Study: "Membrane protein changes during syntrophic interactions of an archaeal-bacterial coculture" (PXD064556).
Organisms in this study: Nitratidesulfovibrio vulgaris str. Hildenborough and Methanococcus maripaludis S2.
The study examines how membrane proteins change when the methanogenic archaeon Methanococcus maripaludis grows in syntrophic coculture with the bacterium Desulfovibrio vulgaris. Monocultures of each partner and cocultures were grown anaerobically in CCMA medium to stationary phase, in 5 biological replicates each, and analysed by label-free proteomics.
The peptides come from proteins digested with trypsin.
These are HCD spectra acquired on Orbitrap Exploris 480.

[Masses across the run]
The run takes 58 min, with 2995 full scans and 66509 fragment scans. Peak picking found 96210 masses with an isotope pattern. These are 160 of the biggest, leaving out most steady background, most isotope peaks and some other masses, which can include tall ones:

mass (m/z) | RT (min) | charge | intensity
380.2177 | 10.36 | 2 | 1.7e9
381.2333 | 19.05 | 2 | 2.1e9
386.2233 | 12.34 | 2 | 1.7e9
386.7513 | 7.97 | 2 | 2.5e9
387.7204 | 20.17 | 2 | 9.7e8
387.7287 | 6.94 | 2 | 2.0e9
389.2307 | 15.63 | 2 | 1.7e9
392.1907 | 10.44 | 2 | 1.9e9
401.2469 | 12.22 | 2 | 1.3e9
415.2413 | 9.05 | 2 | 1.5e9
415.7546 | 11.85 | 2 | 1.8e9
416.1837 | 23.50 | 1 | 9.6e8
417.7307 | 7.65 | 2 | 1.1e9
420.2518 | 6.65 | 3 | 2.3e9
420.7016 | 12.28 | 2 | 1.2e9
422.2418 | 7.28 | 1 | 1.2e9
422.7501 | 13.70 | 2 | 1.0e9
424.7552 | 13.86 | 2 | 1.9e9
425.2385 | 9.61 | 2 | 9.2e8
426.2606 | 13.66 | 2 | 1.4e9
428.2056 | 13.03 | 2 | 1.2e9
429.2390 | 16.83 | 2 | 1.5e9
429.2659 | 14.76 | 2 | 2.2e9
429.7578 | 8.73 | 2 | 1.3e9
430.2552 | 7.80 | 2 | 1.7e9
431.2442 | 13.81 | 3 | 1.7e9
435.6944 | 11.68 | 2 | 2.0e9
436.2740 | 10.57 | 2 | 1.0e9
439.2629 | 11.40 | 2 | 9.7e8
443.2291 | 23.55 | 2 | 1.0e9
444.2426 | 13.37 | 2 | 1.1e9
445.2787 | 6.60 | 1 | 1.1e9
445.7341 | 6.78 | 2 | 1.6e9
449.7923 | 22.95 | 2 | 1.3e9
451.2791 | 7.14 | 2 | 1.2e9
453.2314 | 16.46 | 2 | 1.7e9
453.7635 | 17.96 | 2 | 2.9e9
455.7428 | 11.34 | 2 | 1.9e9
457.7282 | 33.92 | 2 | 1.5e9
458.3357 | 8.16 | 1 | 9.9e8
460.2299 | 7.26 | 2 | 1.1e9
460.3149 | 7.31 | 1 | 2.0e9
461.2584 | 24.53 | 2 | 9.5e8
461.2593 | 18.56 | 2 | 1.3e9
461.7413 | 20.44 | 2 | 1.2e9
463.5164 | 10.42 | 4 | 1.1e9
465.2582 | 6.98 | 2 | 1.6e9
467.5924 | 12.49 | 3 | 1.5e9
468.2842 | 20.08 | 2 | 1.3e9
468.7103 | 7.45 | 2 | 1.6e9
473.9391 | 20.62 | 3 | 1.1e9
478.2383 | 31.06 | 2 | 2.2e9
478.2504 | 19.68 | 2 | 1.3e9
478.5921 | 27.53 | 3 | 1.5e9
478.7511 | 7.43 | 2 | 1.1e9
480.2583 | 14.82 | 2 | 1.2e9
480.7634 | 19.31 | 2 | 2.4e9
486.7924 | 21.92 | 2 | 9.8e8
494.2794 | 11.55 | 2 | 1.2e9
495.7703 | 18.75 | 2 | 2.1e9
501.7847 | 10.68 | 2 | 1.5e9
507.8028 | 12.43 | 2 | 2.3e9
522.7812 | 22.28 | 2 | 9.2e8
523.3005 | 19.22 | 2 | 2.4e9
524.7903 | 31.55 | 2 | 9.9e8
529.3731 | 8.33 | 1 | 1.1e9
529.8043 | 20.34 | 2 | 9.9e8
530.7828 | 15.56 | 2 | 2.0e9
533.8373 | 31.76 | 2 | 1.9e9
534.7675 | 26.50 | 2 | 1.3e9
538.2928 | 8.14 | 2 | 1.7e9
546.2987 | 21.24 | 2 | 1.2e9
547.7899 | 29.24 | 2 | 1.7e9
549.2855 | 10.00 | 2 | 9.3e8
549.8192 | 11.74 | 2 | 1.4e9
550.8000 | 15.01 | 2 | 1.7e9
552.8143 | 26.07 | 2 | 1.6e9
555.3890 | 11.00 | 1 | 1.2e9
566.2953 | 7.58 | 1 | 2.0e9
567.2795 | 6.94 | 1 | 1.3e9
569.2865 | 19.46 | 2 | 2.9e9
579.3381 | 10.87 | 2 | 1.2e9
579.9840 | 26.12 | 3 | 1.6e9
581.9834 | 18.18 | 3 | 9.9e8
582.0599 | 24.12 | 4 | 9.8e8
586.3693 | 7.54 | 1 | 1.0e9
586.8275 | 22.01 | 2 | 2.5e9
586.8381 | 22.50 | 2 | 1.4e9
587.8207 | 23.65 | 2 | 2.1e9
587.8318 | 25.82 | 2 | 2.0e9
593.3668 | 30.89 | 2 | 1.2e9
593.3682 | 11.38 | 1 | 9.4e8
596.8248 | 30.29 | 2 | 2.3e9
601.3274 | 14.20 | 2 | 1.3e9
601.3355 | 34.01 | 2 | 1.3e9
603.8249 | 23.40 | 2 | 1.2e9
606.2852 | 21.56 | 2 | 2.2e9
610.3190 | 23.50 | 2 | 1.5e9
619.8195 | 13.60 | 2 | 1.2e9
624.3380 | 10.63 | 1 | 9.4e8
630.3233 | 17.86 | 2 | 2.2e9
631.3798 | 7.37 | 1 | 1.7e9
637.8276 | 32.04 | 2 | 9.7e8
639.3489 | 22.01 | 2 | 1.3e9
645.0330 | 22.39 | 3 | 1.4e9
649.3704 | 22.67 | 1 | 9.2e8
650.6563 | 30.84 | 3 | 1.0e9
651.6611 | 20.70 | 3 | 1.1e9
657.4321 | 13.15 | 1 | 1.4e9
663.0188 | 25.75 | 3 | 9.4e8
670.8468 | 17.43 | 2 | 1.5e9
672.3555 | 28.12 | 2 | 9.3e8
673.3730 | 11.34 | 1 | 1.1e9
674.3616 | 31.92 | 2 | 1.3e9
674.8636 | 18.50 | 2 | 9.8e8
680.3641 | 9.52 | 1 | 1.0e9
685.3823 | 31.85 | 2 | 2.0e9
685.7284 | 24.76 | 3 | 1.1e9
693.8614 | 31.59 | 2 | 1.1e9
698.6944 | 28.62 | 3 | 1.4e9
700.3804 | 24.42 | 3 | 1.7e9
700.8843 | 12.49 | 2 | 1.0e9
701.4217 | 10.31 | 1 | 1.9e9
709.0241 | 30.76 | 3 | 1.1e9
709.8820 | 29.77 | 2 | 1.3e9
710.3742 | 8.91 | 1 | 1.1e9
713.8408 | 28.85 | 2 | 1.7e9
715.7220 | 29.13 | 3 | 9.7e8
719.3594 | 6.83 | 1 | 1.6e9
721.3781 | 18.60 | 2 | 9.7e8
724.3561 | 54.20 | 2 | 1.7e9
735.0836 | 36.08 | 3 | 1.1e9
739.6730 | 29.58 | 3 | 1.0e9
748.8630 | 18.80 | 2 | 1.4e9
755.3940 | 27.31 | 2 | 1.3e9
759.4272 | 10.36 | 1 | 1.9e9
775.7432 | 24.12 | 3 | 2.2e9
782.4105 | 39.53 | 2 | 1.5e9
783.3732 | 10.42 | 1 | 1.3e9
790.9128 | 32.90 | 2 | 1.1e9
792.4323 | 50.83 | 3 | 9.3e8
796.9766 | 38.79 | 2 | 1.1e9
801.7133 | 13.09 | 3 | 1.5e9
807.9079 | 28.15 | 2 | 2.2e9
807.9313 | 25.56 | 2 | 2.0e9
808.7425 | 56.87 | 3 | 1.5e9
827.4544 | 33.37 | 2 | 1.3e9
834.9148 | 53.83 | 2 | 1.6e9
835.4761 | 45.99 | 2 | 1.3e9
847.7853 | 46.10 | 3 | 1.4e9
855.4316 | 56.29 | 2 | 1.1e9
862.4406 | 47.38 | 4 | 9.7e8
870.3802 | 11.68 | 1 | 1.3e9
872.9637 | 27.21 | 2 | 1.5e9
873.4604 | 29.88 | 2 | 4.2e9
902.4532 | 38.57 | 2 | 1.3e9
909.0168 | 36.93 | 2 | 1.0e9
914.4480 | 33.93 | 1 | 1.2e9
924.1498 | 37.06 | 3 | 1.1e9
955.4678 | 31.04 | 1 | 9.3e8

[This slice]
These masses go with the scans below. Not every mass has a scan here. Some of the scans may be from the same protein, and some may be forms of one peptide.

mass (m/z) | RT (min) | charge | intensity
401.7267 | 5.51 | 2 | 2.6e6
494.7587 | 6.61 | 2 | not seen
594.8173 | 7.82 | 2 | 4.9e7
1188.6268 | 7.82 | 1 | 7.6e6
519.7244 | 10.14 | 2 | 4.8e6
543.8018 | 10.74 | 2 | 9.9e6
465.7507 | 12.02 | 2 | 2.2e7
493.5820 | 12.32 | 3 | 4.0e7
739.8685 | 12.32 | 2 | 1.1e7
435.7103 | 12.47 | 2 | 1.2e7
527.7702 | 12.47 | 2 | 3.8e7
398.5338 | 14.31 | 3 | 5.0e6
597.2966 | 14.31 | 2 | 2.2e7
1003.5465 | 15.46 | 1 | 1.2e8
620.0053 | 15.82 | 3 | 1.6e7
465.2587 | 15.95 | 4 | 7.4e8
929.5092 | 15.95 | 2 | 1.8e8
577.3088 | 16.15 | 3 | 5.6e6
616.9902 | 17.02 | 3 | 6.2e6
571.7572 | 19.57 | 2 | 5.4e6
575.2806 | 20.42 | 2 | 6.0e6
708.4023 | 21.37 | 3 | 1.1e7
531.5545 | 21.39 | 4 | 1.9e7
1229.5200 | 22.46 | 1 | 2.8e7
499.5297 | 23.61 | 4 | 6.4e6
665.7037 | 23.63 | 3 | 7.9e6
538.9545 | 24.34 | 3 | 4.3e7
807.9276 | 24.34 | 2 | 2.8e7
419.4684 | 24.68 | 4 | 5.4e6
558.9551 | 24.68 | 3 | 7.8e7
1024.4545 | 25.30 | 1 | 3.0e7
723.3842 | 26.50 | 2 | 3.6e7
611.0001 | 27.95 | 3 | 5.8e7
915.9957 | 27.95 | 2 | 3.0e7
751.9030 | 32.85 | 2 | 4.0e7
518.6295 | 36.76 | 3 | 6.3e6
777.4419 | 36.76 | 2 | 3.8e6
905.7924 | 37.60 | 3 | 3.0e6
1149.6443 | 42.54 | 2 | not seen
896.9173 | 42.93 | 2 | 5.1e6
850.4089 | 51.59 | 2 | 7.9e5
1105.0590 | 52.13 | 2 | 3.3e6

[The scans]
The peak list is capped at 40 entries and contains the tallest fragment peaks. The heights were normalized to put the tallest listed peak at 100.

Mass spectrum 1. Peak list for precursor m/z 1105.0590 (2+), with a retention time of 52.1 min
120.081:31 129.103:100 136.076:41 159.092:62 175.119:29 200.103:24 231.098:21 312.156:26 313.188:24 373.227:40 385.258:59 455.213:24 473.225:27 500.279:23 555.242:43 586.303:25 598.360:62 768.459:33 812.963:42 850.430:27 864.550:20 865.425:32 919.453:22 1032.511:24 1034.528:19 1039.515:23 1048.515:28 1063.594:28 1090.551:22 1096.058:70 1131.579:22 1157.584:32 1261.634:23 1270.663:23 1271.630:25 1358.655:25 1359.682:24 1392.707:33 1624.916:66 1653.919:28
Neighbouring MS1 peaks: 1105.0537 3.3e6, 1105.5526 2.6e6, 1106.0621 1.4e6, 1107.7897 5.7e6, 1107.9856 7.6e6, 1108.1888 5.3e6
Fragment assignments: nothing assigned
Proposed peptide: no reliable match
A peptide near this m/z would explain some peaks: IKPEIAVIGPESPLGVGASDLLEEMGIPTVGPK (3+), giving y6 598.360, y8 768.459, b8 864.550, y11 1157.584, y12 1270.663

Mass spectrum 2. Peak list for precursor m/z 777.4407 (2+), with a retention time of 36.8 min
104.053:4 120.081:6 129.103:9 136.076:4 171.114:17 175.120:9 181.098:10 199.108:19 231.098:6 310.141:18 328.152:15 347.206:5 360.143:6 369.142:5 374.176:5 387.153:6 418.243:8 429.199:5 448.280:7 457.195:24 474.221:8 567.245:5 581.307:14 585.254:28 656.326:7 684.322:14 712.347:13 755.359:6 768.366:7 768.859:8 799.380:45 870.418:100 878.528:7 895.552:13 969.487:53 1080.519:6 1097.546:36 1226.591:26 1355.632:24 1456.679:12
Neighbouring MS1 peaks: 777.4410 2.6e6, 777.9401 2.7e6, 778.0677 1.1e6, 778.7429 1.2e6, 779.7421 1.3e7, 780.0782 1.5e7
Fragment assignments:
- 175.120: y1
- 895.552: y8
- 448.280: y8^2
- 374.176: b3
- 878.528: y8-NH3
- 104.053: imm(M)
Proposed peptide: LMEWVPSILRPGR
Match confidence: 90%
Runners-up: none found
Source protein: Peptidase, M24 family (DVU_0296, Q72FB8, Nitratidesulfovibrio vulgaris)

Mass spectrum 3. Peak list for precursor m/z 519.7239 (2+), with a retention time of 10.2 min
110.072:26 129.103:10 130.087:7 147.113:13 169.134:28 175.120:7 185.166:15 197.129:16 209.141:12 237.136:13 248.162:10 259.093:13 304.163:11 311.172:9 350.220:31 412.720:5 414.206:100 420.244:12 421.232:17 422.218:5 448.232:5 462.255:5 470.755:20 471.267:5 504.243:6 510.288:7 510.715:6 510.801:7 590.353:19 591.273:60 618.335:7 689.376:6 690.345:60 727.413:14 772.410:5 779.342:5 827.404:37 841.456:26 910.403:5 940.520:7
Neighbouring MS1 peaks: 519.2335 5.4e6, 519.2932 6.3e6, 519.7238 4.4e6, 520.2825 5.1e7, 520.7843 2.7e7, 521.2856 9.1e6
Fragment assignments:
- 175.120: y1
- 779.342: y6
- 510.715: precursor-H2O^2
Proposed peptide: QMDETMQR
Match confidence: 40%
Runners-up: none found
Source protein: Uncharacterized protein (DVU_3213, Q726E0, Nitratidesulfovibrio vulgaris), if the peptide is right
Likely co-fragmented peptide: VIHVSAEER (2+), giving y2 304.163, b3 350.220, y4 504.243, y5 591.273, y6 690.345, y7 827.404

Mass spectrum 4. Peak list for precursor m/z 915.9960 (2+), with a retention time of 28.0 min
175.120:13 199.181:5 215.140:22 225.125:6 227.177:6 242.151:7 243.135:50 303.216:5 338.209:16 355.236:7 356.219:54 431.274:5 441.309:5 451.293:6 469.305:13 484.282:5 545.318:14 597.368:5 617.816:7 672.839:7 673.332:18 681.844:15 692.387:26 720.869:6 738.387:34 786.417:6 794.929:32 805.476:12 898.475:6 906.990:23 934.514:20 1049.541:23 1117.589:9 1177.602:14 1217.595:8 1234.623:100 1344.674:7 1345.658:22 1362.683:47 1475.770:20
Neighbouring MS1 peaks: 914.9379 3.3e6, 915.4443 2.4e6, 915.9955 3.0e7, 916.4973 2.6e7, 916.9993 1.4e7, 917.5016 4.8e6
Fragment assignments:
- 175.120: y1
- 303.216: y2
- 431.274: y3
- 545.318: y4
- 692.387: y5
- 805.476: y6
- 934.514: y7
- 1049.541: y8
- 1177.602: y9
- 1234.623: y10
- 617.816: y10^2
- 1362.683: y11
- 681.844: y11^2
- 1475.770: y12
- 738.387: y12^2
- 794.929: y13^2
- 243.135: b2
- 356.219: b3
- 469.305: b4
- 597.368: b5
- 1217.595: y10-NH3
- 1344.674: y11-H2O
- 1345.658: y11-NH3
- 672.839: y11-H2O^2
- 673.332: y11-NH3^2
- 786.417: y13-NH3^2
- 225.125: b2-H2O
- 338.209: b3-H2O
- 451.293: b4-H2O
- 215.140: a2
- 441.309: a4
- 906.990: precursor-H2O^2
- 199.181: int. IL-CO
- 227.177: int. IL
- 242.151: int. LQ
- 355.236: int. LLQ
Proposed peptide: EILLQGQDEIFNQKR
Match confidence: 99%
Runners-up: none found
Source protein: Ribonuclease Y (rny, Q728D2, Nitratidesulfovibrio vulgaris)

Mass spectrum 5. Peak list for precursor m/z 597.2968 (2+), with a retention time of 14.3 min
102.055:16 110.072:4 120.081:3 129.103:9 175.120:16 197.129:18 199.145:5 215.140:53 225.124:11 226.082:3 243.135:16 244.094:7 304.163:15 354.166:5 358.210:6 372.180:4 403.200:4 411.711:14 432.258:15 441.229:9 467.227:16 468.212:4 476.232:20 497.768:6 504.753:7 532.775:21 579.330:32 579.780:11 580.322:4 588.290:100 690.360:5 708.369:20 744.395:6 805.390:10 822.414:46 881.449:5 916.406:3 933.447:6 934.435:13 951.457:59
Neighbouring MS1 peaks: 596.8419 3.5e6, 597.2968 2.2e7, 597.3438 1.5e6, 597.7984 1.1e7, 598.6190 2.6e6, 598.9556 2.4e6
Fragment assignments:
- 175.120: y1
- 304.163: y2
- 432.258: y3
- 579.330: y4
- 708.369: y5
- 822.414: y6
- 411.711: y6^2
- 951.457: y7
- 476.232: y7^2
- 532.775: y8^2
- 243.135: b2
- 372.180: b3
- 690.360: y5-H2O
- 805.390: y6-NH3
- 403.200: y6-NH3^2
- 933.447: y7-H2O
- 934.435: y7-NH3
- 467.227: y7-H2O^2
- 225.124: b2-H2O
- 354.166: b3-H2O
- 468.212: b4-H2O
- 102.055: a1
- 215.140: a2
- 588.290: precursor-H2O^2
- 226.082: int. EN-H2O
- 244.094: int. EN
- 120.081: imm(F)
Proposed peptide: ELENEFKER
Match confidence: 99%
Runners-up: none found
Source protein: Ribonuclease Y (rny, Q728D2, Nitratidesulfovibrio vulgaris)

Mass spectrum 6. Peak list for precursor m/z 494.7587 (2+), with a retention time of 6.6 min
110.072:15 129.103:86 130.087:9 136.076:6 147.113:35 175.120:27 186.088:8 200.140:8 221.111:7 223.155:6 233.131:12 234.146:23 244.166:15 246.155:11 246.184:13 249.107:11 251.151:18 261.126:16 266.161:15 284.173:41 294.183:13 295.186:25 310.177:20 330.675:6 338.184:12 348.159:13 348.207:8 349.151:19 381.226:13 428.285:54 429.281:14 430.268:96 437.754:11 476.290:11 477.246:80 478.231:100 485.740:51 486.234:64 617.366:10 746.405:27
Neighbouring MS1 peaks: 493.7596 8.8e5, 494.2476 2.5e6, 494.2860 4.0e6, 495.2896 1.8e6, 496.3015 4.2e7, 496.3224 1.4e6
Fragment assignments:
- 175.120: y1
- 486.234: precursor-NH3^2
Proposed peptide: KLEEQGER
Match confidence: 25%
Runners-up: none found
Source protein: Ribonuclease Y (rny, Q728D2, Nitratidesulfovibrio vulgaris), if the peptide is right

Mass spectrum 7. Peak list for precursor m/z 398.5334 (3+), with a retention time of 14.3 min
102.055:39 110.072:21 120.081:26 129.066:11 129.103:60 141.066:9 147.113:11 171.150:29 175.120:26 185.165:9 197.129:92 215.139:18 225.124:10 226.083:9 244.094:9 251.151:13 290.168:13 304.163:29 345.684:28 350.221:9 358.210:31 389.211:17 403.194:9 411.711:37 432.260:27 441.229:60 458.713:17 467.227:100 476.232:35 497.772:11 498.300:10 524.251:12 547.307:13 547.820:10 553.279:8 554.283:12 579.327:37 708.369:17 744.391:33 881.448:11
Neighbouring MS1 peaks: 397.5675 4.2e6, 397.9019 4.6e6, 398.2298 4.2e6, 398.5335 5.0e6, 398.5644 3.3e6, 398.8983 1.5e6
Same neutral mass as scan 5, at another charge and at about the same time. Recurring here: that scan's y1, y2, y3, y4, y5, y6^2 and y7^2.
Fragment assignments:
- 175.120: y1
- 304.163: y2
- 432.260: y3
- 579.327: y4
- 290.168: y4^2
- 708.369: y5
- 411.711: y6^2
- 476.232: y7^2
- 345.684: y5-H2O^2
- 403.194: y6-NH3^2
- 467.227: y7-H2O^2
- 225.124: b2-H2O
- 102.055: a1
- 215.139: a2
- 226.083: int. EN-H2O
- 244.094: int. EN
- 120.081: imm(F)
Proposed peptide: ELENEFKER
Match confidence: 99%
Runners-up: none found
Source protein: Ribonuclease Y (rny, Q728D2, Nitratidesulfovibrio vulgaris)

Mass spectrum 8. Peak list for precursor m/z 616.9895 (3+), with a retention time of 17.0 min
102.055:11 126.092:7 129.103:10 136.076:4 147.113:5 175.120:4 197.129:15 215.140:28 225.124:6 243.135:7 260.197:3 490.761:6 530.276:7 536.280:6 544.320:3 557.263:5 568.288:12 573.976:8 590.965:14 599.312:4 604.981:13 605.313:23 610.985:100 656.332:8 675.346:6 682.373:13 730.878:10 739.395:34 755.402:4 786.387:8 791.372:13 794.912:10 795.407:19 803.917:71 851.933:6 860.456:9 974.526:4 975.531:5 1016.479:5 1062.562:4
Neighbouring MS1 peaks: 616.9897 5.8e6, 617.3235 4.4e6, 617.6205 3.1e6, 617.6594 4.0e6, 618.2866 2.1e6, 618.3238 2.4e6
Against scan 5, this peptide measures about 655.37 Da heavier. Shared peaks include that scan's b2. Moved by the same mass, divided by the ion's charge: scan 5's y6^2 to 739.395 (y11^2 here), y7^2 to 803.917 (y12^2 here), y8^2 to 860.456 (y13^2 here).
Fragment assignments:
- 147.113: y1
- 260.197: y2
- 544.320: y8^2
- 682.373: y10^2
- 739.395: y11^2
- 803.917: y12^2
- 536.280: y12^3
- 860.456: y13^2
- 573.976: y13^3
- 243.135: b2
- 851.933: b13^2
- 129.103: y1-H2O
- 730.878: y11-NH3^2
- 794.912: y12-H2O^2
- 795.407: y12-NH3^2
- 225.124: b2-H2O
- 786.387: b12-H2O^2
- 102.055: a1
- 215.140: a2
- 610.985: precursor-H2O^3
Proposed peptide: ELENEFKERERELK
Match confidence: 99%
Runners-up: none found
Source protein: Ribonuclease Y (rny, Q728D2, Nitratidesulfovibrio vulgaris)

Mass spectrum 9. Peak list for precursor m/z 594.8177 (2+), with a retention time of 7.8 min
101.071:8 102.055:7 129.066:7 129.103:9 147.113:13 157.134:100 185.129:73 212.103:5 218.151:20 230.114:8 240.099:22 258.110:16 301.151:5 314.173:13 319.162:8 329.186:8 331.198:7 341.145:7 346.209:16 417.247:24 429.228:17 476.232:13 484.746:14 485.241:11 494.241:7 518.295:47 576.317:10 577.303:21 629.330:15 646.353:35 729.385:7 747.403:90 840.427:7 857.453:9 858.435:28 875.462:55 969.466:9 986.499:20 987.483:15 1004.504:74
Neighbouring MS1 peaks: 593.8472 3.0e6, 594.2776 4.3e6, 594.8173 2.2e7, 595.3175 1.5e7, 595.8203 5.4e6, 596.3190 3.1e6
Fragment assignments:
- 147.113: y1
- 218.151: y2
- 346.209: y3
- 417.247: y4
- 518.295: y5
- 646.353: y6
- 747.403: y7
- 875.462: y8
- 1004.504: y9
- 185.129: b2
- 314.173: b3
- 129.103: y1-H2O
- 329.186: y3-NH3
- 629.330: y6-NH3
- 729.385: y7-H2O
- 857.453: y8-H2O
- 858.435: y8-NH3
- 429.228: y8-H2O^2
- 986.499: y9-H2O
- 987.483: y9-NH3
- 494.241: y9-NH3^2
- 157.134: a2
- 212.103: int. QT-H2O
- 230.114: int. QT
- 240.099: int. EQ-H2O
- 258.110: int. EQ
- 301.151: int. QTA
- 101.071: imm(Q)
- 102.055: imm(E)
Proposed peptide: ALEQTQTAQAK
Match confidence: 99%
Runners-up: none found
Source protein: Peptidase, M24 family (DVU_0296, Q72FB8, Nitratidesulfovibrio vulgaris)

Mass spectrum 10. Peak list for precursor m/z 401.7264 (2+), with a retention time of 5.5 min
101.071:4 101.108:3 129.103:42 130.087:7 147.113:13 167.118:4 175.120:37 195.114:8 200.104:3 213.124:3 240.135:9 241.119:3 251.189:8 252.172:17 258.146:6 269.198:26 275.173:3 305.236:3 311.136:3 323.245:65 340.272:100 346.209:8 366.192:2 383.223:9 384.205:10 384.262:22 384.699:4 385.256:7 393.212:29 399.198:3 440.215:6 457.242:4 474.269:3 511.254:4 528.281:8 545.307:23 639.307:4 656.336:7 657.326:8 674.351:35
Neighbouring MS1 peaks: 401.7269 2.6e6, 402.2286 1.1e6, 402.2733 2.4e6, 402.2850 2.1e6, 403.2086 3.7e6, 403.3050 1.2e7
Fragment assignments:
- 147.113: y1
- 275.173: y2
- 346.209: y3
- 474.269: y4
- 545.307: y5
- 674.351: y6
- 258.146: b2
- 457.242: b4
- 528.281: b5
- 656.336: b6
- 129.103: y1-H2O
- 130.087: y1-NH3
- 657.326: y6-NH3
- 240.135: b2-H2O
- 241.119: b2-NH3
- 440.215: b4-NH3
- 511.254: b5-NH3
- 639.307: b6-NH3
- 101.108: a1
- 393.212: precursor-NH3^2
- 399.198: int. AQAQ
- 101.071: imm(Q)
Proposed peptide: KEAQAQK
Match confidence: 99%
Runners-up: none found
Source protein: Ribonuclease Y (rny, Q728D2, Nitratidesulfovibrio vulgaris)

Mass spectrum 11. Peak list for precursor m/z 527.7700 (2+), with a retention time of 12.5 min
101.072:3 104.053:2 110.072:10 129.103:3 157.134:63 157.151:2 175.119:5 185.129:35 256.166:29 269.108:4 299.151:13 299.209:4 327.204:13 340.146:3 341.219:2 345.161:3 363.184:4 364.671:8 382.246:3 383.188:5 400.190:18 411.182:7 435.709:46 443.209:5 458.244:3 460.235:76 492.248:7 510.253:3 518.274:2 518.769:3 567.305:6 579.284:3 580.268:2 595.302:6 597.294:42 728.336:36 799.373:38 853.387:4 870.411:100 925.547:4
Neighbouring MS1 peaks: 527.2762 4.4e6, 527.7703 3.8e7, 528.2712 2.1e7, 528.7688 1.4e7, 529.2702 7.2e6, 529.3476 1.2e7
Fragment assignments:
- 175.119: y1
- 363.184: y3
- 460.235: y4
- 597.294: y5
- 299.151: y5^2
- 728.336: y6
- 364.671: y6^2
- 799.373: y7
- 400.190: y7^2
- 870.411: y8
- 435.709: y8^2
- 492.248: y9^2
- 185.129: b2
- 256.166: b3
- 327.204: b4
- 458.244: b5
- 595.302: b6
- 443.209: y4-NH3
- 580.268: y5-NH3
- 853.387: y8-NH3
- 157.134: a2
- 299.209: a4
- 567.305: a6
- 518.769: precursor-H2O^2
- 269.108: int. MH
- 340.146: int. AMH
- 411.182: int. AAMH
- 104.053: imm(M)
- 110.072: imm(H)
Proposed peptide: AIAAMHPGMR
Match confidence: 99%
Runners-up: none found
Source protein: Peptidase, M24 family (DVU_0296, Q72FB8, Nitratidesulfovibrio vulgaris)

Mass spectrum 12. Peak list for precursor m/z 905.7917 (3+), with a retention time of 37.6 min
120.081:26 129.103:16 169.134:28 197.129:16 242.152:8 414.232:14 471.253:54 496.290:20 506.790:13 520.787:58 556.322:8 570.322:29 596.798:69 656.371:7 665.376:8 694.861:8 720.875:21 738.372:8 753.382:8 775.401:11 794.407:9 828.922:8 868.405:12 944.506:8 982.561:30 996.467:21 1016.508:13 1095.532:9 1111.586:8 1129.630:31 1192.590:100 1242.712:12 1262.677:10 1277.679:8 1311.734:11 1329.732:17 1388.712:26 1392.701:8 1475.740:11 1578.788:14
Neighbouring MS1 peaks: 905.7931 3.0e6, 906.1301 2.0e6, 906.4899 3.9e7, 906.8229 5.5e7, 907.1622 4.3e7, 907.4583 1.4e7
Fragment assignments: nothing assigned
Proposed peptide: unidentified
A peptide near this m/z would explain some peaks: VAAILKGDVDFISPVPVQDYDQLSK (3+), giving b3 242.152, y6 753.382, y7 868.405, b10 982.561, y8 996.467, y9 1095.532, b11 1129.630, y10 1192.590, b12 1242.712, y12 1388.712, y13 1475.740

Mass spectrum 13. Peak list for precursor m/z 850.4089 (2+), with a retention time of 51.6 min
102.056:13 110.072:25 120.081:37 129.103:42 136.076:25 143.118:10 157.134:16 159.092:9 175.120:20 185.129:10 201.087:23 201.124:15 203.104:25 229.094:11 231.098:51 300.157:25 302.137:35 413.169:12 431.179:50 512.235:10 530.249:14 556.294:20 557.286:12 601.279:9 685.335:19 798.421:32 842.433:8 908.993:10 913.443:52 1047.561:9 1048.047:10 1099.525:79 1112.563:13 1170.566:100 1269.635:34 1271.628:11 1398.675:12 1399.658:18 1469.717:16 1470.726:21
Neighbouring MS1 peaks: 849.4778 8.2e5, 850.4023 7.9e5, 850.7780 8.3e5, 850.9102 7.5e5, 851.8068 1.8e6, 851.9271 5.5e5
Fragment assignments:
- 175.120: y1
- 556.294: y4
- 685.335: y5
- 798.421: y6
- 913.443: y7
- 1099.525: y8
- 1170.566: y9
- 1269.635: y10
- 1398.675: y11
- 1469.717: y12
- 231.098: b2
- 302.137: b3
- 431.179: b4
- 530.249: b5
- 413.169: b4-H2O
- 512.235: b5-H2O
- 203.104: a2
- 201.087: int. EA
- 300.157: int. AEV
- 102.056: imm(E)
- 120.081: imm(F)
- 159.092: imm(W)
- 1470.726: y12 M+1
Proposed peptide: TEAEVAWDIESFFR
Match confidence: 99%
Runners-up: none found
Source protein: Peptidase, M24 family (DVU_0296, Q72FB8, Nitratidesulfovibrio vulgaris)

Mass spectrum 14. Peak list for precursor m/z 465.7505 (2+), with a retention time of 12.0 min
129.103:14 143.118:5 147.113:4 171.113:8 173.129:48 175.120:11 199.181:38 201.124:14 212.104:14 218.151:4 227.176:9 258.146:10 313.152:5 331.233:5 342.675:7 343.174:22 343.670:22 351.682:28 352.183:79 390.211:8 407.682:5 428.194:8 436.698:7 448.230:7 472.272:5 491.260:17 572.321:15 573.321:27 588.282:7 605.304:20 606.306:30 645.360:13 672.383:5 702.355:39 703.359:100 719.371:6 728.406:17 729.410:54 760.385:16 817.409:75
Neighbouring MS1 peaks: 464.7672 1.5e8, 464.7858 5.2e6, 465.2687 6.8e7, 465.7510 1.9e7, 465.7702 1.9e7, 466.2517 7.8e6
Fragment assignments:
- 147.113: y1
- 218.151: y2
- 331.233: y3
- 645.360: y6
- 760.385: y7
- 817.409: y8
- 171.113: b2
- 129.103: y1-H2O
- 201.124: y2-NH3
- 143.118: a2
- 258.146: a3
Proposed peptide: IGDANELAK
Match confidence: 99%
Runners-up: none found
Source protein: Ribonuclease Y (rny, Q728D2, Nitratidesulfovibrio vulgaris)

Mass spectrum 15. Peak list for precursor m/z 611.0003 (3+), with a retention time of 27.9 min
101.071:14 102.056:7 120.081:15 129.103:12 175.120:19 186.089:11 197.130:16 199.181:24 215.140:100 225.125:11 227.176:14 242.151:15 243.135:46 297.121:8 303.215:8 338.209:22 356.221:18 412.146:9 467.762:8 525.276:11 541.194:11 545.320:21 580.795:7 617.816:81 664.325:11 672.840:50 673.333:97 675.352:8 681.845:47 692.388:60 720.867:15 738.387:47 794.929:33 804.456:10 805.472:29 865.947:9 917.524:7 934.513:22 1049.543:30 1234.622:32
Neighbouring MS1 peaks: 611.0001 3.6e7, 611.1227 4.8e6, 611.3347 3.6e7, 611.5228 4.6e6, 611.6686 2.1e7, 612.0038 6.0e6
The same neutral mass as scan 4, in a different charge state and at about the same time. The peaks in common include scan 4's y6, y7, y8, y10, y10^2, y11^2, y12^2 and y13^2.
Fragment assignments:
- 175.120: y1
- 303.215: y2
- 545.320: y4
- 692.388: y5
- 805.472: y6
- 934.513: y7
- 467.762: y7^2
- 1049.543: y8
- 525.276: y8^2
- 1234.622: y10
- 617.816: y10^2
- 681.845: y11^2
- 738.387: y12^2
- 794.929: y13^2
- 243.135: b2
- 356.221: b3
- 580.795: y9-NH3^2
- 672.840: y11-H2O^2
- 673.333: y11-NH3^2
- 225.125: b2-H2O
- 338.209: b3-H2O
- 102.056: a1
- 215.140: a2
- 186.089: int. QG
- 199.181: int. IL-CO
- 227.176: int. IL
- 242.151: int. LQ
- 101.071: imm(Q)
- 120.081: imm(F)
Proposed peptide: EILLQGQDEIFNQKR
Match confidence: 99%
Runners-up: none found
Source protein: Ribonuclease Y (rny, Q728D2, Nitratidesulfovibrio vulgaris)

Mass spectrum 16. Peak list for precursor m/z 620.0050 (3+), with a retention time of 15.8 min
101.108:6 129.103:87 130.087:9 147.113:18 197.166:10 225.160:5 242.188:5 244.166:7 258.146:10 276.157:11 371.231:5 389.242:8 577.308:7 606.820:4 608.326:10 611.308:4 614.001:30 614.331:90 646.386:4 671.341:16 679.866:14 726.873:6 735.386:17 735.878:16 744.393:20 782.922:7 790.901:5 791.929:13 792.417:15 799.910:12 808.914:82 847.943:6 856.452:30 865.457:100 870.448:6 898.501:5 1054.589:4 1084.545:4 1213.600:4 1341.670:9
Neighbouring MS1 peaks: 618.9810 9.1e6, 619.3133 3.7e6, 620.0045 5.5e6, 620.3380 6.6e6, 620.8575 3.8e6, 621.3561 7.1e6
Fragment assignments:
- 147.113: y1
- 276.157: y2
- 389.242: y3
- 646.386: y5
- 679.866: y11^2
- 744.393: y12^2
- 808.914: y13^2
- 865.457: y14^2
- 577.308: y14^3
- 242.188: b2
- 371.231: b3
- 606.820: b10^2
- 1341.670: b11
- 671.341: b11^2
- 735.386: b12^2
- 791.929: b13^2
- 856.452: b14^2
- 129.103: y1-H2O
- 130.087: y1-NH3
- 258.146: y2-H2O
- 735.878: y12-NH3^2
- 799.910: y13-H2O^2
- 225.160: b2-NH3
- 611.308: b5-NH3
- 726.873: b12-NH3^2
- 782.922: b13-H2O^2
- 847.943: b14-NH3^2
- 101.108: a1
- 614.001: precursor-H2O^3
- 614.331: precursor-NH3^3
Proposed peptide: KLEEQGERLEEKLEK
Match confidence: 99%
Runners-up: none found
Source protein: Ribonuclease Y (rny, Q728D2, Nitratidesulfovibrio vulgaris)

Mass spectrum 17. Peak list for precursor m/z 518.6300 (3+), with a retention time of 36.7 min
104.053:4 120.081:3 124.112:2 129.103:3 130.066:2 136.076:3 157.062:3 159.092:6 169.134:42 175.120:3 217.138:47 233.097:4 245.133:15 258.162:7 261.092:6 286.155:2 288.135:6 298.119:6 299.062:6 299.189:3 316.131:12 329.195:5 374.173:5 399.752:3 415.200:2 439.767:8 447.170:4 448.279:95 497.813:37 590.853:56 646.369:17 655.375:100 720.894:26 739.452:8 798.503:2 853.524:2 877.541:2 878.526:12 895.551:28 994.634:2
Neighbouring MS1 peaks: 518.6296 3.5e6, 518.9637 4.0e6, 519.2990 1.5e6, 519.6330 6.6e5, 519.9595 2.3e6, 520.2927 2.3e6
Same neutral mass as scan 2, at another charge and at about the same time. The peaks in common include scan 2's b3, y1, y8 and y8^2.
Fragment assignments:
- 175.120: y1
- 329.195: y3
- 798.503: y7
- 399.752: y7^2
- 895.551: y8
- 448.279: y8^2
- 497.813: y9^2
- 590.853: y10^2
- 655.375: y11^2
- 720.894: y12^2
- 245.133: b2
- 374.173: b3
- 877.541: y8-H2O
- 878.526: y8-NH3
- 439.767: y8-NH3^2
- 646.369: y11-H2O^2
- 217.138: a2
- 233.097: int. ME-CO
- 258.162: int. WV-CO
- 261.092: int. ME
- 286.155: int. WV
- 288.135: int. EW-CO
- 298.119: int. EW-H2O
- 316.131: int. EW
- 415.200: int. EWV
- 447.170: int. MEW
- 104.053: imm(M)
- 159.092: imm(W)
Proposed peptide: LMEWVPSILRPGR
Match confidence: 99%
Runners-up: none found
Source protein: Peptidase, M24 family (DVU_0296, Q72FB8, Nitratidesulfovibrio vulgaris)

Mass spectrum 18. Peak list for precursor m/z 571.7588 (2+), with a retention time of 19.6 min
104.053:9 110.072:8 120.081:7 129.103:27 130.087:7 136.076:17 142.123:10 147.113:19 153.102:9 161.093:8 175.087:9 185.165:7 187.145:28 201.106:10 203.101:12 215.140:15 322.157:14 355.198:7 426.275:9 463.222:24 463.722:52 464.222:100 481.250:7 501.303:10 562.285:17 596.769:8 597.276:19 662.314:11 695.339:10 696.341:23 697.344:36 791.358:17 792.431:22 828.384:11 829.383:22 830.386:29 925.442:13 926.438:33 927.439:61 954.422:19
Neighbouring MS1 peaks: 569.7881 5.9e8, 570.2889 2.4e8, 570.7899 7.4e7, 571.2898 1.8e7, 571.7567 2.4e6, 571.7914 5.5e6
Fragment assignments:
- 147.113: y1
- 662.314: y5
- 791.358: y6
- 954.422: y7
- 129.103: y1-H2O
- 130.087: y1-NH3
- 161.093: a2
- 136.076: imm(Y)
Proposed peptide: STYEEEWAK
Match confidence: 90%
Runners-up: none found
Source protein: Uncharacterized protein (DVU_3213, Q726E0, Nitratidesulfovibrio vulgaris)

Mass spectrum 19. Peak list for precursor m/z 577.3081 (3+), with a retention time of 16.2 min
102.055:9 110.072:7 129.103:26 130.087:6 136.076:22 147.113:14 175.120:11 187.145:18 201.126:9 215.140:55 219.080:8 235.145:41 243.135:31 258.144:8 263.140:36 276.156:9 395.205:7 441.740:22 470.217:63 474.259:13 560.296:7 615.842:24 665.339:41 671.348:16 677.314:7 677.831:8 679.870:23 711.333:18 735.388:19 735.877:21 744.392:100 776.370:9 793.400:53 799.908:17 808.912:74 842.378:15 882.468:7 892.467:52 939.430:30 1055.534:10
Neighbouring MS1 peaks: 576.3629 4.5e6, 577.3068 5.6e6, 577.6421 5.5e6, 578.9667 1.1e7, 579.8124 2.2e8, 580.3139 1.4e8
Against scan 16, this peptide measures about 128.09 Da lighter. Recurring here: scan 16's y1, y2, y11^2, y12^2 and y13^2. Shifted by that mass: that scan's b3 to 243.135 (b2 here).
Fragment assignments:
- 147.113: y1
- 276.156: y2
- 615.842: y10^2
- 679.870: y11^2
- 744.392: y12^2
- 808.912: y13^2
- 243.135: b2
- 129.103: y1-H2O
- 130.087: y1-NH3
- 258.144: y2-H2O
- 735.388: y12-H2O^2
- 735.877: y12-NH3^2
- 799.908: y13-H2O^2
- 215.140: a2
- 102.055: imm(E)
Proposed peptide: LEEQGERLEEKLEK
Match confidence: 99%
Runners-up: none found
Source protein: Ribonuclease Y (rny, Q728D2, Nitratidesulfovibrio vulgaris)
Likely co-fragmented peptide: VYVQGNVGYR (2+), giving y1 175.120, b2 263.140, y3 395.205, y6 665.339, y7 793.400, y8 892.467, y9 1055.534

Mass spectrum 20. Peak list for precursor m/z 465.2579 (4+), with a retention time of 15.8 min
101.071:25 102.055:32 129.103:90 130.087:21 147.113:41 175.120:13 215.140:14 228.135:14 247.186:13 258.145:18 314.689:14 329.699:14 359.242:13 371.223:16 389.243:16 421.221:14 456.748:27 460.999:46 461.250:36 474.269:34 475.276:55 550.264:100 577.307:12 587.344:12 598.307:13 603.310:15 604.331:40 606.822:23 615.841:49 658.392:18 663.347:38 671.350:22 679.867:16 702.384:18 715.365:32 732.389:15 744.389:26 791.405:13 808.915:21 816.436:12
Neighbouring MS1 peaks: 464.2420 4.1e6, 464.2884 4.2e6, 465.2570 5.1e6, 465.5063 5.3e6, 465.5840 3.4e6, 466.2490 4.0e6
The same neutral mass as scan 16, at another charge and at about the same time. The peaks in common include scan 16's b3, b10^2, y1, y3, y11^2, y12^2, y13^2 and y14^3.
Fragment assignments:
- 147.113: y1
- 389.243: y3
- 615.841: y10^2
- 679.867: y11^2
- 744.389: y12^2
- 808.915: y13^2
- 577.307: y14^3
- 371.223: b3
- 606.822: b10^2
- 129.103: y1-H2O
- 130.087: y1-NH3
- 258.145: y2-H2O
- 314.689: y5-H2O^2
- 671.350: y11-NH3^2
- 598.307: b10-NH3^2
- 460.999: precursor-NH3^4
- 101.071: imm(Q)
- 102.055: imm(E)
- 461.250: precursor-NH3^4 M+1
Proposed peptide: KLEEQGERLEEKLEK
Match confidence: 99%
Runners-up: none found
Source protein: Ribonuclease Y (rny, Q728D2, Nitratidesulfovibrio vulgaris)

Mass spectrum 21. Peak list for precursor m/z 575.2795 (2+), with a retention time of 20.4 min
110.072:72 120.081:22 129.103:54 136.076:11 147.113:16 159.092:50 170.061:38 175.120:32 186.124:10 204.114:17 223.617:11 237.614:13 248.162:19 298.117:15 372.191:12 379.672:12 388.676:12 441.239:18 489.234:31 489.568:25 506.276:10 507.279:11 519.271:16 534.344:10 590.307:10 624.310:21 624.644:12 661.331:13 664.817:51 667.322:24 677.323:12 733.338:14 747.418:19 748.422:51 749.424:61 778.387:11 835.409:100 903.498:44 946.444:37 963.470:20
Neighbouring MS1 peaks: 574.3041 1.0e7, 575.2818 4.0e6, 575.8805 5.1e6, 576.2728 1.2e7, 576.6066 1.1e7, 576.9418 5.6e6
Fragment assignments:
- 175.120: y1
- 519.271: y4
- 590.307: y5
- 778.387: y7
- 835.409: y8
- 963.470: y9
- 946.444: y9-NH3
- 298.117: b2-NH3
- 159.092: imm(W)
Proposed peptide: WQGTSAGWTR
Match confidence: 99%
Runners-up: none found
Source protein: HAD-superfamily hydrolase, subfamily IA, variant 3 (DVU_1093, Q72D37, Nitratidesulfovibrio vulgaris)

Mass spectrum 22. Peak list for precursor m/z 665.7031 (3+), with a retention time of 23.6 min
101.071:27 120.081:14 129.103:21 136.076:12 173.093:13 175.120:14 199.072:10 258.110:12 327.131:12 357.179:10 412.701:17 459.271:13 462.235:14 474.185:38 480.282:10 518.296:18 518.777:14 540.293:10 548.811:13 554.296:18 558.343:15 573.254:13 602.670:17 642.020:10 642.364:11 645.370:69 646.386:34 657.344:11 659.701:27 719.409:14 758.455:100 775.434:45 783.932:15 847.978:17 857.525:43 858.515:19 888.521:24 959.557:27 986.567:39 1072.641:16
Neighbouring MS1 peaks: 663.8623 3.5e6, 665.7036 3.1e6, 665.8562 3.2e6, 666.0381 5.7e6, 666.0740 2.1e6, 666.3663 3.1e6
Fragment assignments:
- 175.120: y1
- 518.296: y4
- 646.386: y5
- 775.434: y6
- 888.521: y7
- 959.557: y8
- 480.282: y8^2
- 1072.641: y9
- 719.409: y12^2
- 783.932: y13^2
- 847.978: y14^2
- 642.020: y16^3
- 173.093: b2
- 412.701: b7^2
- 462.235: b8^2
- 518.777: b9^2
- 554.296: b10^2
- 642.364: y11-NH3^2
- 659.701: precursor-H2O^3
- 101.071: imm(Q)
Proposed peptide: ATQKEHEVLAIEKELTR
Match confidence: 99%
Runners-up: none found
Source protein: Ribonuclease Y (rny, Q728D2, Nitratidesulfovibrio vulgaris)
Likely co-fragmented peptide: DTQEVLSVNVAR (2+), giving y4 459.271, b4 474.185, b5 573.254, y6 645.370, y7 758.455, y8 857.525, y9 986.567

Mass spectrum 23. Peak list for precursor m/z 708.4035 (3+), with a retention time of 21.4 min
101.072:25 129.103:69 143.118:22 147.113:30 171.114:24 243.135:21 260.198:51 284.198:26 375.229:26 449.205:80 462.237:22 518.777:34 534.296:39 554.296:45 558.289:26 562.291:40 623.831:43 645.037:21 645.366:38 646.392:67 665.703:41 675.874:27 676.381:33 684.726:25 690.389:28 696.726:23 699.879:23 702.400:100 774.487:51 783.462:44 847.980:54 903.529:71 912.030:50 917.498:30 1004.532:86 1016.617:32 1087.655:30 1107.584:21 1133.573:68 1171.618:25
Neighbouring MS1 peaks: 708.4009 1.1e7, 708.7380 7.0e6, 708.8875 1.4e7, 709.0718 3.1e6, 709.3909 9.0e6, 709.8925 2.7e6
Against scan 22, this peptide measures about 128.10 Da heavier. Recurring here: scan 22's b8^2, b9^2 and b10^2. Shifted by that mass: scan 22's y4 to 646.392 (y5 here), y5 to 774.487 (y6 here), y6 to 903.529 (y7 here), y7 to 1016.617 (y8 here), y8 to 1087.655 (y9 here).
Fragment assignments:
- 147.113: y1
- 646.392: y5
- 774.487: y6
- 903.529: y7
- 1016.617: y8
- 1087.655: y9
- 783.462: y13^2
- 847.980: y14^2
- 912.030: y15^2
- 684.726: y17^3
- 558.289: b5
- 462.237: b8^2
- 518.777: b9^2
- 1107.584: b10
- 554.296: b10^2
- 129.103: y1-H2O
- 702.400: precursor-H2O^3
- 243.135: int. IE
- 101.072: imm(Q)
Proposed peptide: ATQKEHEVLAIEKELTRK
Match confidence: 99%
Runners-up: none found
Source protein: Ribonuclease Y (rny, Q728D2, Nitratidesulfovibrio vulgaris)
Likely co-fragmented peptide: GLLESEDVDAIKK (2+), giving b2 171.114, b3 284.198, y8 917.498, y9 1004.532, y10 1133.573

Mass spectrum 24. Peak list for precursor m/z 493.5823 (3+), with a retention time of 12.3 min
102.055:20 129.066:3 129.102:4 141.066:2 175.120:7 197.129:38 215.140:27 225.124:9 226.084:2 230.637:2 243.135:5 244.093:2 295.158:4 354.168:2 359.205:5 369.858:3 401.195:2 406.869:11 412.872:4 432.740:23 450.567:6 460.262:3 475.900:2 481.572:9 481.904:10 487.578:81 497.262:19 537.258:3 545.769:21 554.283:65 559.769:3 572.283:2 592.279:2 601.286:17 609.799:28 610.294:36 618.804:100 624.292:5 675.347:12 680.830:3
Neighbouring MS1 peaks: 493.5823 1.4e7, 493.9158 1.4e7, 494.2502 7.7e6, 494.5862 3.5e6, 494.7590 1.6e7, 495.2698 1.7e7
Relative to scan 5, the neutral mass is about 285.15 Da heavier. The peaks in common include that scan's b2 and y1. Moved by the same mass, divided by the ion's charge: scan 5's y6^2 to 554.283 (y8^2 here), y7^2 to 618.804 (y9^2 here), y8^2 to 675.347 (y10^2 here).
Fragment assignments:
- 175.120: y1
- 460.262: y3
- 230.637: y3^2
- 295.158: y4^2
- 359.205: y5^2
- 432.740: y6^2
- 497.262: y7^2
- 554.283: y8^2
- 369.858: y8^3
- 618.804: y9^2
- 412.872: y9^3
- 675.347: y10^2
- 450.567: y10^3
- 243.135: b2
- 572.283: y4-NH3
- 545.769: y8-NH3^2
- 609.799: y9-H2O^2
- 610.294: y9-NH3^2
- 225.124: b2-H2O
- 354.168: b3-H2O
- 102.055: a1
- 215.140: a2
- 487.578: precursor-H2O^3
- 226.084: int. EN-H2O
- 244.093: int. EN
Proposed peptide: ELENEFKERER
Match confidence: 99%
Runners-up: none found
Source protein: Ribonuclease Y (rny, Q728D2, Nitratidesulfovibrio vulgaris)

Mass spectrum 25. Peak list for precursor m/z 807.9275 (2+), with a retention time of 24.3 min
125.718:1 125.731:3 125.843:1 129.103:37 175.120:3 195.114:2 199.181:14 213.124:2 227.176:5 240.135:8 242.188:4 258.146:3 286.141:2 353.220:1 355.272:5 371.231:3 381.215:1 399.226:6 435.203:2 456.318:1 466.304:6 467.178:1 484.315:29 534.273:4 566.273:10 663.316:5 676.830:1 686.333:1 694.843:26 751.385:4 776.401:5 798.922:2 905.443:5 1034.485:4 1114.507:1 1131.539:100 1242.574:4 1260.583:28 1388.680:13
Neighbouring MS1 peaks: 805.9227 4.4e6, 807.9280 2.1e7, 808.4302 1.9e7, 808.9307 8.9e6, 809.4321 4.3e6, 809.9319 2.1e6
Fragment assignments:
- 175.120: y1
- 435.203: y3
- 534.273: y4
- 663.316: y5
- 776.401: y6
- 905.443: y7
- 1034.485: y8
- 1131.539: y9
- 566.273: y9^2
- 1260.583: y10
- 1388.680: y11
- 694.843: y11^2
- 751.385: y12^2
- 227.176: b2
- 355.272: b3
- 484.315: b4
- 1114.507: y9-NH3
- 1242.574: y10-H2O
- 686.333: y11-NH3^2
- 466.304: b4-H2O
- 199.181: a2
- 456.318: a4
- 798.922: precursor-H2O^2
- 240.135: int. KE-H2O
- 242.188: int. IK
- 258.146: int. KE
- 353.220: int. IKE-H2O
- 371.231: int. IKE
Proposed peptide: IIKEPEEIEVMER
Match confidence: 99%
Runners-up: none found
Source protein: Peptidase, M24 family (DVU_0296, Q72FB8, Nitratidesulfovibrio vulgaris)

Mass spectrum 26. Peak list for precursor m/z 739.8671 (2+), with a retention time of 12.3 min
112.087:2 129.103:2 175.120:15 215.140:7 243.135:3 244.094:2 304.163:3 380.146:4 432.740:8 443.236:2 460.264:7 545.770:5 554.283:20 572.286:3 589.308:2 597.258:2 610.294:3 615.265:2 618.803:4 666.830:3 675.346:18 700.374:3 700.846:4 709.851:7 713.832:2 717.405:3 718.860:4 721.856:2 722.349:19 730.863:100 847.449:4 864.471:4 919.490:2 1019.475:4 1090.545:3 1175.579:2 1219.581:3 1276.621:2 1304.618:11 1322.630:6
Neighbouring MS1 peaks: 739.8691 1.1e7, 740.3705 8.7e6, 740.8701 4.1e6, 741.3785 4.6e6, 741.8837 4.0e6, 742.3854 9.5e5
Same neutral mass as scan 24, in a different charge state and at about the same time. Shared peaks include that scan's b2, y1, y3, y6^2, y8^2, y9^2 and y10^2.
Fragment assignments:
- 175.120: y1
- 304.163: y2
- 460.264: y3
- 589.308: y4
- 717.405: y5
- 864.471: y6
- 432.740: y6^2
- 554.283: y8^2
- 618.803: y9^2
- 675.346: y10^2
- 243.135: b2
- 615.265: b5
- 1019.475: b8
- 1175.579: b9
- 1304.618: b10
- 443.236: y3-NH3
- 572.286: y4-NH3
- 700.374: y5-NH3
- 847.449: y6-NH3
- 545.770: y8-NH3^2
- 1219.581: y9-NH3
- 610.294: y9-NH3^2
- 666.830: y10-NH3^2
- 597.258: b5-H2O
- 215.140: a2
- 1276.621: a10
- 730.863: precursor-H2O^2
- 244.094: int. EN
- 112.087: imm(R-NH3)
Proposed peptide: ELENEFKERER
Match confidence: 99%
Runners-up: none found
Source protein: Ribonuclease Y (rny, Q728D2, Nitratidesulfovibrio vulgaris)

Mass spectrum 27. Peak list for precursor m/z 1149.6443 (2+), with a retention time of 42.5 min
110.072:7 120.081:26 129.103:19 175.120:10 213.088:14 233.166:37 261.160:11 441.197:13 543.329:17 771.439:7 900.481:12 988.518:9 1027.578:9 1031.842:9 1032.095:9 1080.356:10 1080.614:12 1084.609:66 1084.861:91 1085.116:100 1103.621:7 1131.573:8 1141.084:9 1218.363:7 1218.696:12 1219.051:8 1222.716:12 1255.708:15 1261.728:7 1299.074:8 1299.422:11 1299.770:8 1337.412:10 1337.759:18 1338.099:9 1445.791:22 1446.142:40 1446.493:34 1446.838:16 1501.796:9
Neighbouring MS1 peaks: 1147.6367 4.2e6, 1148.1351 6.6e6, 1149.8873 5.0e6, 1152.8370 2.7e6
Fragment assignments: nothing assigned
Proposed peptide: no peptide assigned

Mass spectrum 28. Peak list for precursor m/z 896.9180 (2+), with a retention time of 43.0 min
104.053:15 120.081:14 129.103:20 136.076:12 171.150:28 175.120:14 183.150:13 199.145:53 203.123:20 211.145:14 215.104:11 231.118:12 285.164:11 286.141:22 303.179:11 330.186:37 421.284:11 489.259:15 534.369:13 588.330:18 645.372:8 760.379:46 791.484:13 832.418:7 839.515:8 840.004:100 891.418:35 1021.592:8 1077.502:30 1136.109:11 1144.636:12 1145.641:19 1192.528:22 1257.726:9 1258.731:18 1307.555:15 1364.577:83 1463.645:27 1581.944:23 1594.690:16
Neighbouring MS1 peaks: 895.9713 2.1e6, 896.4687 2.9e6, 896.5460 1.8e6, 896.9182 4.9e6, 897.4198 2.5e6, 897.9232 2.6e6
Fragment assignments:
- 175.120: y1
- 303.179: y3
- 489.259: y4
- 588.330: y5
- 760.379: y7
- 891.418: y8
- 1077.502: y9
- 1192.528: y10
- 1307.555: y11
- 1364.577: y12
- 1463.645: y13
- 1594.690: y14
- 199.145: b2
- 330.186: b3
- 171.150: a2
- 203.123: int. VM-CO
- 215.104: int. DV
- 231.118: int. VM
- 104.053: imm(M)
Proposed peptide: VVMVGDDWMGDVWGAR
Match confidence: 99%
Runners-up: none found
Source protein: HAD-superfamily hydrolase, subfamily IA, variant 3 (DVU_1093, Q72D37, Nitratidesulfovibrio vulgaris)
Likely co-fragmented peptide: IPPLILGTILDKVNER (2+), giving b2 211.145, b4 421.284, b5 534.369, y5 645.372, y10 1144.636, y11 1257.726

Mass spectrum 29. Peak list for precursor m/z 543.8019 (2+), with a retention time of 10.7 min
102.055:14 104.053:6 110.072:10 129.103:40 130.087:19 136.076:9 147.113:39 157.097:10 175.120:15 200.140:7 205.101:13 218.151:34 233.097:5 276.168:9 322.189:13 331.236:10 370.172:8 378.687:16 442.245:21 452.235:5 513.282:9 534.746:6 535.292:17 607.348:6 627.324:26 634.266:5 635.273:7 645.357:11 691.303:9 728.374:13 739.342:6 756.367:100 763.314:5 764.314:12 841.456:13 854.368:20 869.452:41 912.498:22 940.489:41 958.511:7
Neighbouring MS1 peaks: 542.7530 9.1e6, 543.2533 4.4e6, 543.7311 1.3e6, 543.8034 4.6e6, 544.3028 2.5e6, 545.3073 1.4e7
Against scan 14, the neutral mass is about 156.10 Da heavier. Recurring here: scan 14's y1, y2, y3 and y6.
Fragment assignments:
- 147.113: y1
- 218.151: y2
- 331.236: y3
- 645.357: y6
- 442.245: b4
- 513.282: b5
- 627.324: b6
- 756.367: b7
- 378.687: b7^2
- 869.452: b8
- 940.489: b9
- 129.103: y1-H2O
- 130.087: y1-NH3
- 200.140: y2-H2O
- 739.342: b7-NH3
- 370.172: b7-NH3^2
- 728.374: a7
- 841.456: a8
- 912.498: a9
- 535.292: precursor-NH3^2
- 102.055: imm(E)
Proposed peptide: RIGDANELAK
Match confidence: 99%
Runners-up: none found
Source protein: Ribonuclease Y (rny, Q728D2, Nitratidesulfovibrio vulgaris)

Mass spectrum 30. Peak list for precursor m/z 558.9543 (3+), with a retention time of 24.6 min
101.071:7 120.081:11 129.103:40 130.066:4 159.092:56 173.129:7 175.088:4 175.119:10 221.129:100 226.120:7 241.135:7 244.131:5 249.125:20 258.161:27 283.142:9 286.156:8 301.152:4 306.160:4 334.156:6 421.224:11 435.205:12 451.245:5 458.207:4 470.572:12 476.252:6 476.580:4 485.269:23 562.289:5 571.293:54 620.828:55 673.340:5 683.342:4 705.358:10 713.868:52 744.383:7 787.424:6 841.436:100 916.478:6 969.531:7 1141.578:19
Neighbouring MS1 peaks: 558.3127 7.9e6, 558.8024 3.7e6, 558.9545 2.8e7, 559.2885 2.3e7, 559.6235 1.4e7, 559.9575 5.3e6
Fragment assignments:
- 175.119: y1
- 673.340: y5
- 744.383: y6
- 841.436: y7
- 421.224: y7^2
- 969.531: y8
- 485.269: y8^2
- 1141.578: y10
- 571.293: y10^2
- 620.828: y11^2
- 713.868: y12^2
- 249.125: b2
- 435.205: b3
- 562.289: y10-H2O^2
- 705.358: y12-NH3^2
- 221.129: a2
- 244.131: int. DK
- 258.161: int. WV-CO
- 286.156: int. WV
- 301.152: int. GDK
- 306.160: int. FW-CO
- 334.156: int. FW
- 458.207: int. WVGD
- 120.081: imm(F)
- 159.092: imm(W)
Proposed peptide: TFWVGDKPADHFVR
Match confidence: 99%
Runners-up: none found
Source protein: Peptidase, M24 family (DVU_0296, Q72FB8, Nitratidesulfovibrio vulgaris)

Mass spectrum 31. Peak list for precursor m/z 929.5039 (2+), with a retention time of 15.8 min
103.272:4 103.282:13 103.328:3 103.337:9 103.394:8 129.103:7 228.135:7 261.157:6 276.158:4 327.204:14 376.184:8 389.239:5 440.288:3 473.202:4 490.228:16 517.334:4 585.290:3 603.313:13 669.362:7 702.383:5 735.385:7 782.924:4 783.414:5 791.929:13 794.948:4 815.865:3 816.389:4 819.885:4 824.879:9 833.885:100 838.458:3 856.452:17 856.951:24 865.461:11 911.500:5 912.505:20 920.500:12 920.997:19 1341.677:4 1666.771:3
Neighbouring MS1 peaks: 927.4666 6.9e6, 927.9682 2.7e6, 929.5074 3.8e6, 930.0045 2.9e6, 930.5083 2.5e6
The same neutral mass as scan 16, at another charge and at about the same time. Shared peaks include scan 16's b11, b12^2, b13^2, b14^2, y2, y3 and y14^2.
Fragment assignments:
- 276.158: y2
- 389.239: y3
- 517.334: y4
- 865.461: y14^2
- 1341.677: b11
- 735.385: b12^2
- 791.929: b13^2
- 856.452: b14^2
- 129.103: y1-H2O
- 856.951: y14-NH3^2
- 782.924: b13-H2O^2
- 783.414: b13-NH3^2
- 920.500: precursor-H2O^2
- 920.997: precursor-NH3^2
Proposed peptide: KLEEQGERLEEKLEK
Match confidence: 90%
Runners-up: none found
Source protein: Ribonuclease Y (rny, Q728D2, Nitratidesulfovibrio vulgaris)

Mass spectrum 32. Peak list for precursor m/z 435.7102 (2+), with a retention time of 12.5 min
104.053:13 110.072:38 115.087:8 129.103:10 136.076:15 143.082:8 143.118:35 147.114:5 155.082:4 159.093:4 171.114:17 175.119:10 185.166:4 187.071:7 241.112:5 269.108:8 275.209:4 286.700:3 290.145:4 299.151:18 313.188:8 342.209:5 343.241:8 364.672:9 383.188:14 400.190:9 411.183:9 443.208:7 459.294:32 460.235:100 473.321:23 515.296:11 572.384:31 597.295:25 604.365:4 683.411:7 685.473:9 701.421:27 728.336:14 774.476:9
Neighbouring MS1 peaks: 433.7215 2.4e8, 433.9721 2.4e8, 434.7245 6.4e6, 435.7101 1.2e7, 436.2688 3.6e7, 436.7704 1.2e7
Relative to scan 11, the neutral mass is about 184.12 Da lighter. The two peak together, so the shorter may have broken off the longer in the ion source. The peaks in common include that scan's y1, y4, y5, y5^2, y6, y6^2 and y7^2. Moved by the same mass: that scan's b4 to 143.082 (b2 here), b6 to 411.183 (b4 here).
Fragment assignments:
- 175.119: y1
- 460.235: y4
- 597.295: y5
- 299.151: y5^2
- 728.336: y6
- 364.672: y6^2
- 400.190: y7^2
- 143.082: b2
- 411.183: b4
- 443.208: y4-NH3
- 115.087: a2
- 383.188: a4
- 155.082: int. PG
- 241.112: int. MH-CO
- 269.108: int. MH
- 104.053: imm(M)
- 110.072: imm(H)
Proposed peptide: AAMHPGMR
Match confidence: 99%
Runners-up: none found
Source protein: Peptidase, M24 family (DVU_0296, Q72FB8, Nitratidesulfovibrio vulgaris)

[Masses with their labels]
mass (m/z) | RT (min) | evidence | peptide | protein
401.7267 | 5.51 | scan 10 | KEAQAQK | rny
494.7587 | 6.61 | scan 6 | KLEEQGER (only a guess) | rny, if the peptide is right
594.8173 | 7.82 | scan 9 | ALEQTQTAQAK | Peptidase, M24 family (Q72FB8)
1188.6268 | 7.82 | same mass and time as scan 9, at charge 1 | ALEQTQTAQAK | Peptidase, M24 family (Q72FB8)
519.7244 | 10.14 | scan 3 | QMDETMQR (only a guess) | Uncharacterized protein (Q726E0), if the peptide is right
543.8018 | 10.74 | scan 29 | RIGDANELAK | rny
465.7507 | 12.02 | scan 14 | IGDANELAK | rny
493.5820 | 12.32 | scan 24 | ELENEFKERER | rny
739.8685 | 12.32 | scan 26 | ELENEFKERER | rny
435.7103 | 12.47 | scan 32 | AAMHPGMR | Peptidase, M24 family (Q72FB8)
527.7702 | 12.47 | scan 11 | AIAAMHPGMR | Peptidase, M24 family (Q72FB8)
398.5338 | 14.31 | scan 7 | ELENEFKER | rny
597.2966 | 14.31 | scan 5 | ELENEFKER | rny
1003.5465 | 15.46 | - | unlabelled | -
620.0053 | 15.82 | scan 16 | KLEEQGERLEEKLEK | rny
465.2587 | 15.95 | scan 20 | KLEEQGERLEEKLEK | rny
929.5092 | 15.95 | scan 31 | KLEEQGERLEEKLEK | rny
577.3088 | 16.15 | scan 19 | LEEQGERLEEKLEK | rny
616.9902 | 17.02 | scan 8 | ELENEFKERERELK | rny
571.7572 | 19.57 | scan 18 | STYEEEWAK | Uncharacterized protein (Q726E0)
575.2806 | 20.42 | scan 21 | WQGTSAGWTR | HAD-superfamily hydrolase, subfamily IA, variant 3 (Q72D37)
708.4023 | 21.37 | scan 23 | ATQKEHEVLAIEKELTRK | rny
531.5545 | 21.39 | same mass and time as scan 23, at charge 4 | ATQKEHEVLAIEKELTRK | rny
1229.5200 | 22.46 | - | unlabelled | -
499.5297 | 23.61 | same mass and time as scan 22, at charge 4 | ATQKEHEVLAIEKELTR | rny
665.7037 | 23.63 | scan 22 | ATQKEHEVLAIEKELTR | rny
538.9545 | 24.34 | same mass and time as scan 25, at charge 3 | IIKEPEEIEVMER | Peptidase, M24 family (Q72FB8)
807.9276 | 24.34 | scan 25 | IIKEPEEIEVMER | Peptidase, M24 family (Q72FB8)
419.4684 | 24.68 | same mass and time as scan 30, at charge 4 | TFWVGDKPADHFVR | Peptidase, M24 family (Q72FB8)
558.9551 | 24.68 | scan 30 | TFWVGDKPADHFVR | Peptidase, M24 family (Q72FB8)
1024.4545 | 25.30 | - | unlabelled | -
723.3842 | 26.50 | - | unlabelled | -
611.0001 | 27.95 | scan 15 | EILLQGQDEIFNQKR | rny
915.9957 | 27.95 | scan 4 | EILLQGQDEIFNQKR | rny
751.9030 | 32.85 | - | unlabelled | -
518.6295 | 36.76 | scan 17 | LMEWVPSILRPGR | Peptidase, M24 family (Q72FB8)
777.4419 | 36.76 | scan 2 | LMEWVPSILRPGR | Peptidase, M24 family (Q72FB8)
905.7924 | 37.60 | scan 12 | unlabelled | -
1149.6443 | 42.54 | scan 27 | unlabelled | -
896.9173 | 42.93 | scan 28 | VVMVGDDWMGDVWGAR | HAD-superfamily hydrolase, subfamily IA, variant 3 (Q72D37)
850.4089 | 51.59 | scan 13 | TEAEVAWDIESFFR | Peptidase, M24 family (Q72FB8)
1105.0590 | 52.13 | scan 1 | unlabelled | -

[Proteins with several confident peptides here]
- Scans 2, 9, 11, 13, 17, 25, 30 and 32: 7 peptides of Peptidase, M24 family (DVU_0296, Q72FB8, Nitratidesulfovibrio vulgaris). These scans cover residues 138-150, 158-184 and 239-273 of its 356 residues.
- Scans 4, 5, 7, 8, 10, 14, 15, 16, 19, 20, 22, 23, 24, 26, 29 and 31: 11 peptides of Ribonuclease Y (rny, Q728D2, Nitratidesulfovibrio vulgaris). These scans cover residues 31-40, 48-54, 56-84 and 89-121 of its 519 residues. Scan 6 may belong here too.
- Scans 21 and 28: 2 peptides of HAD-superfamily hydrolase, subfamily IA, variant 3 (DVU_1093, Q72D37, Nitratidesulfovibrio vulgaris). These scans cover residues 32-41 and 121-136 of its 176 residues.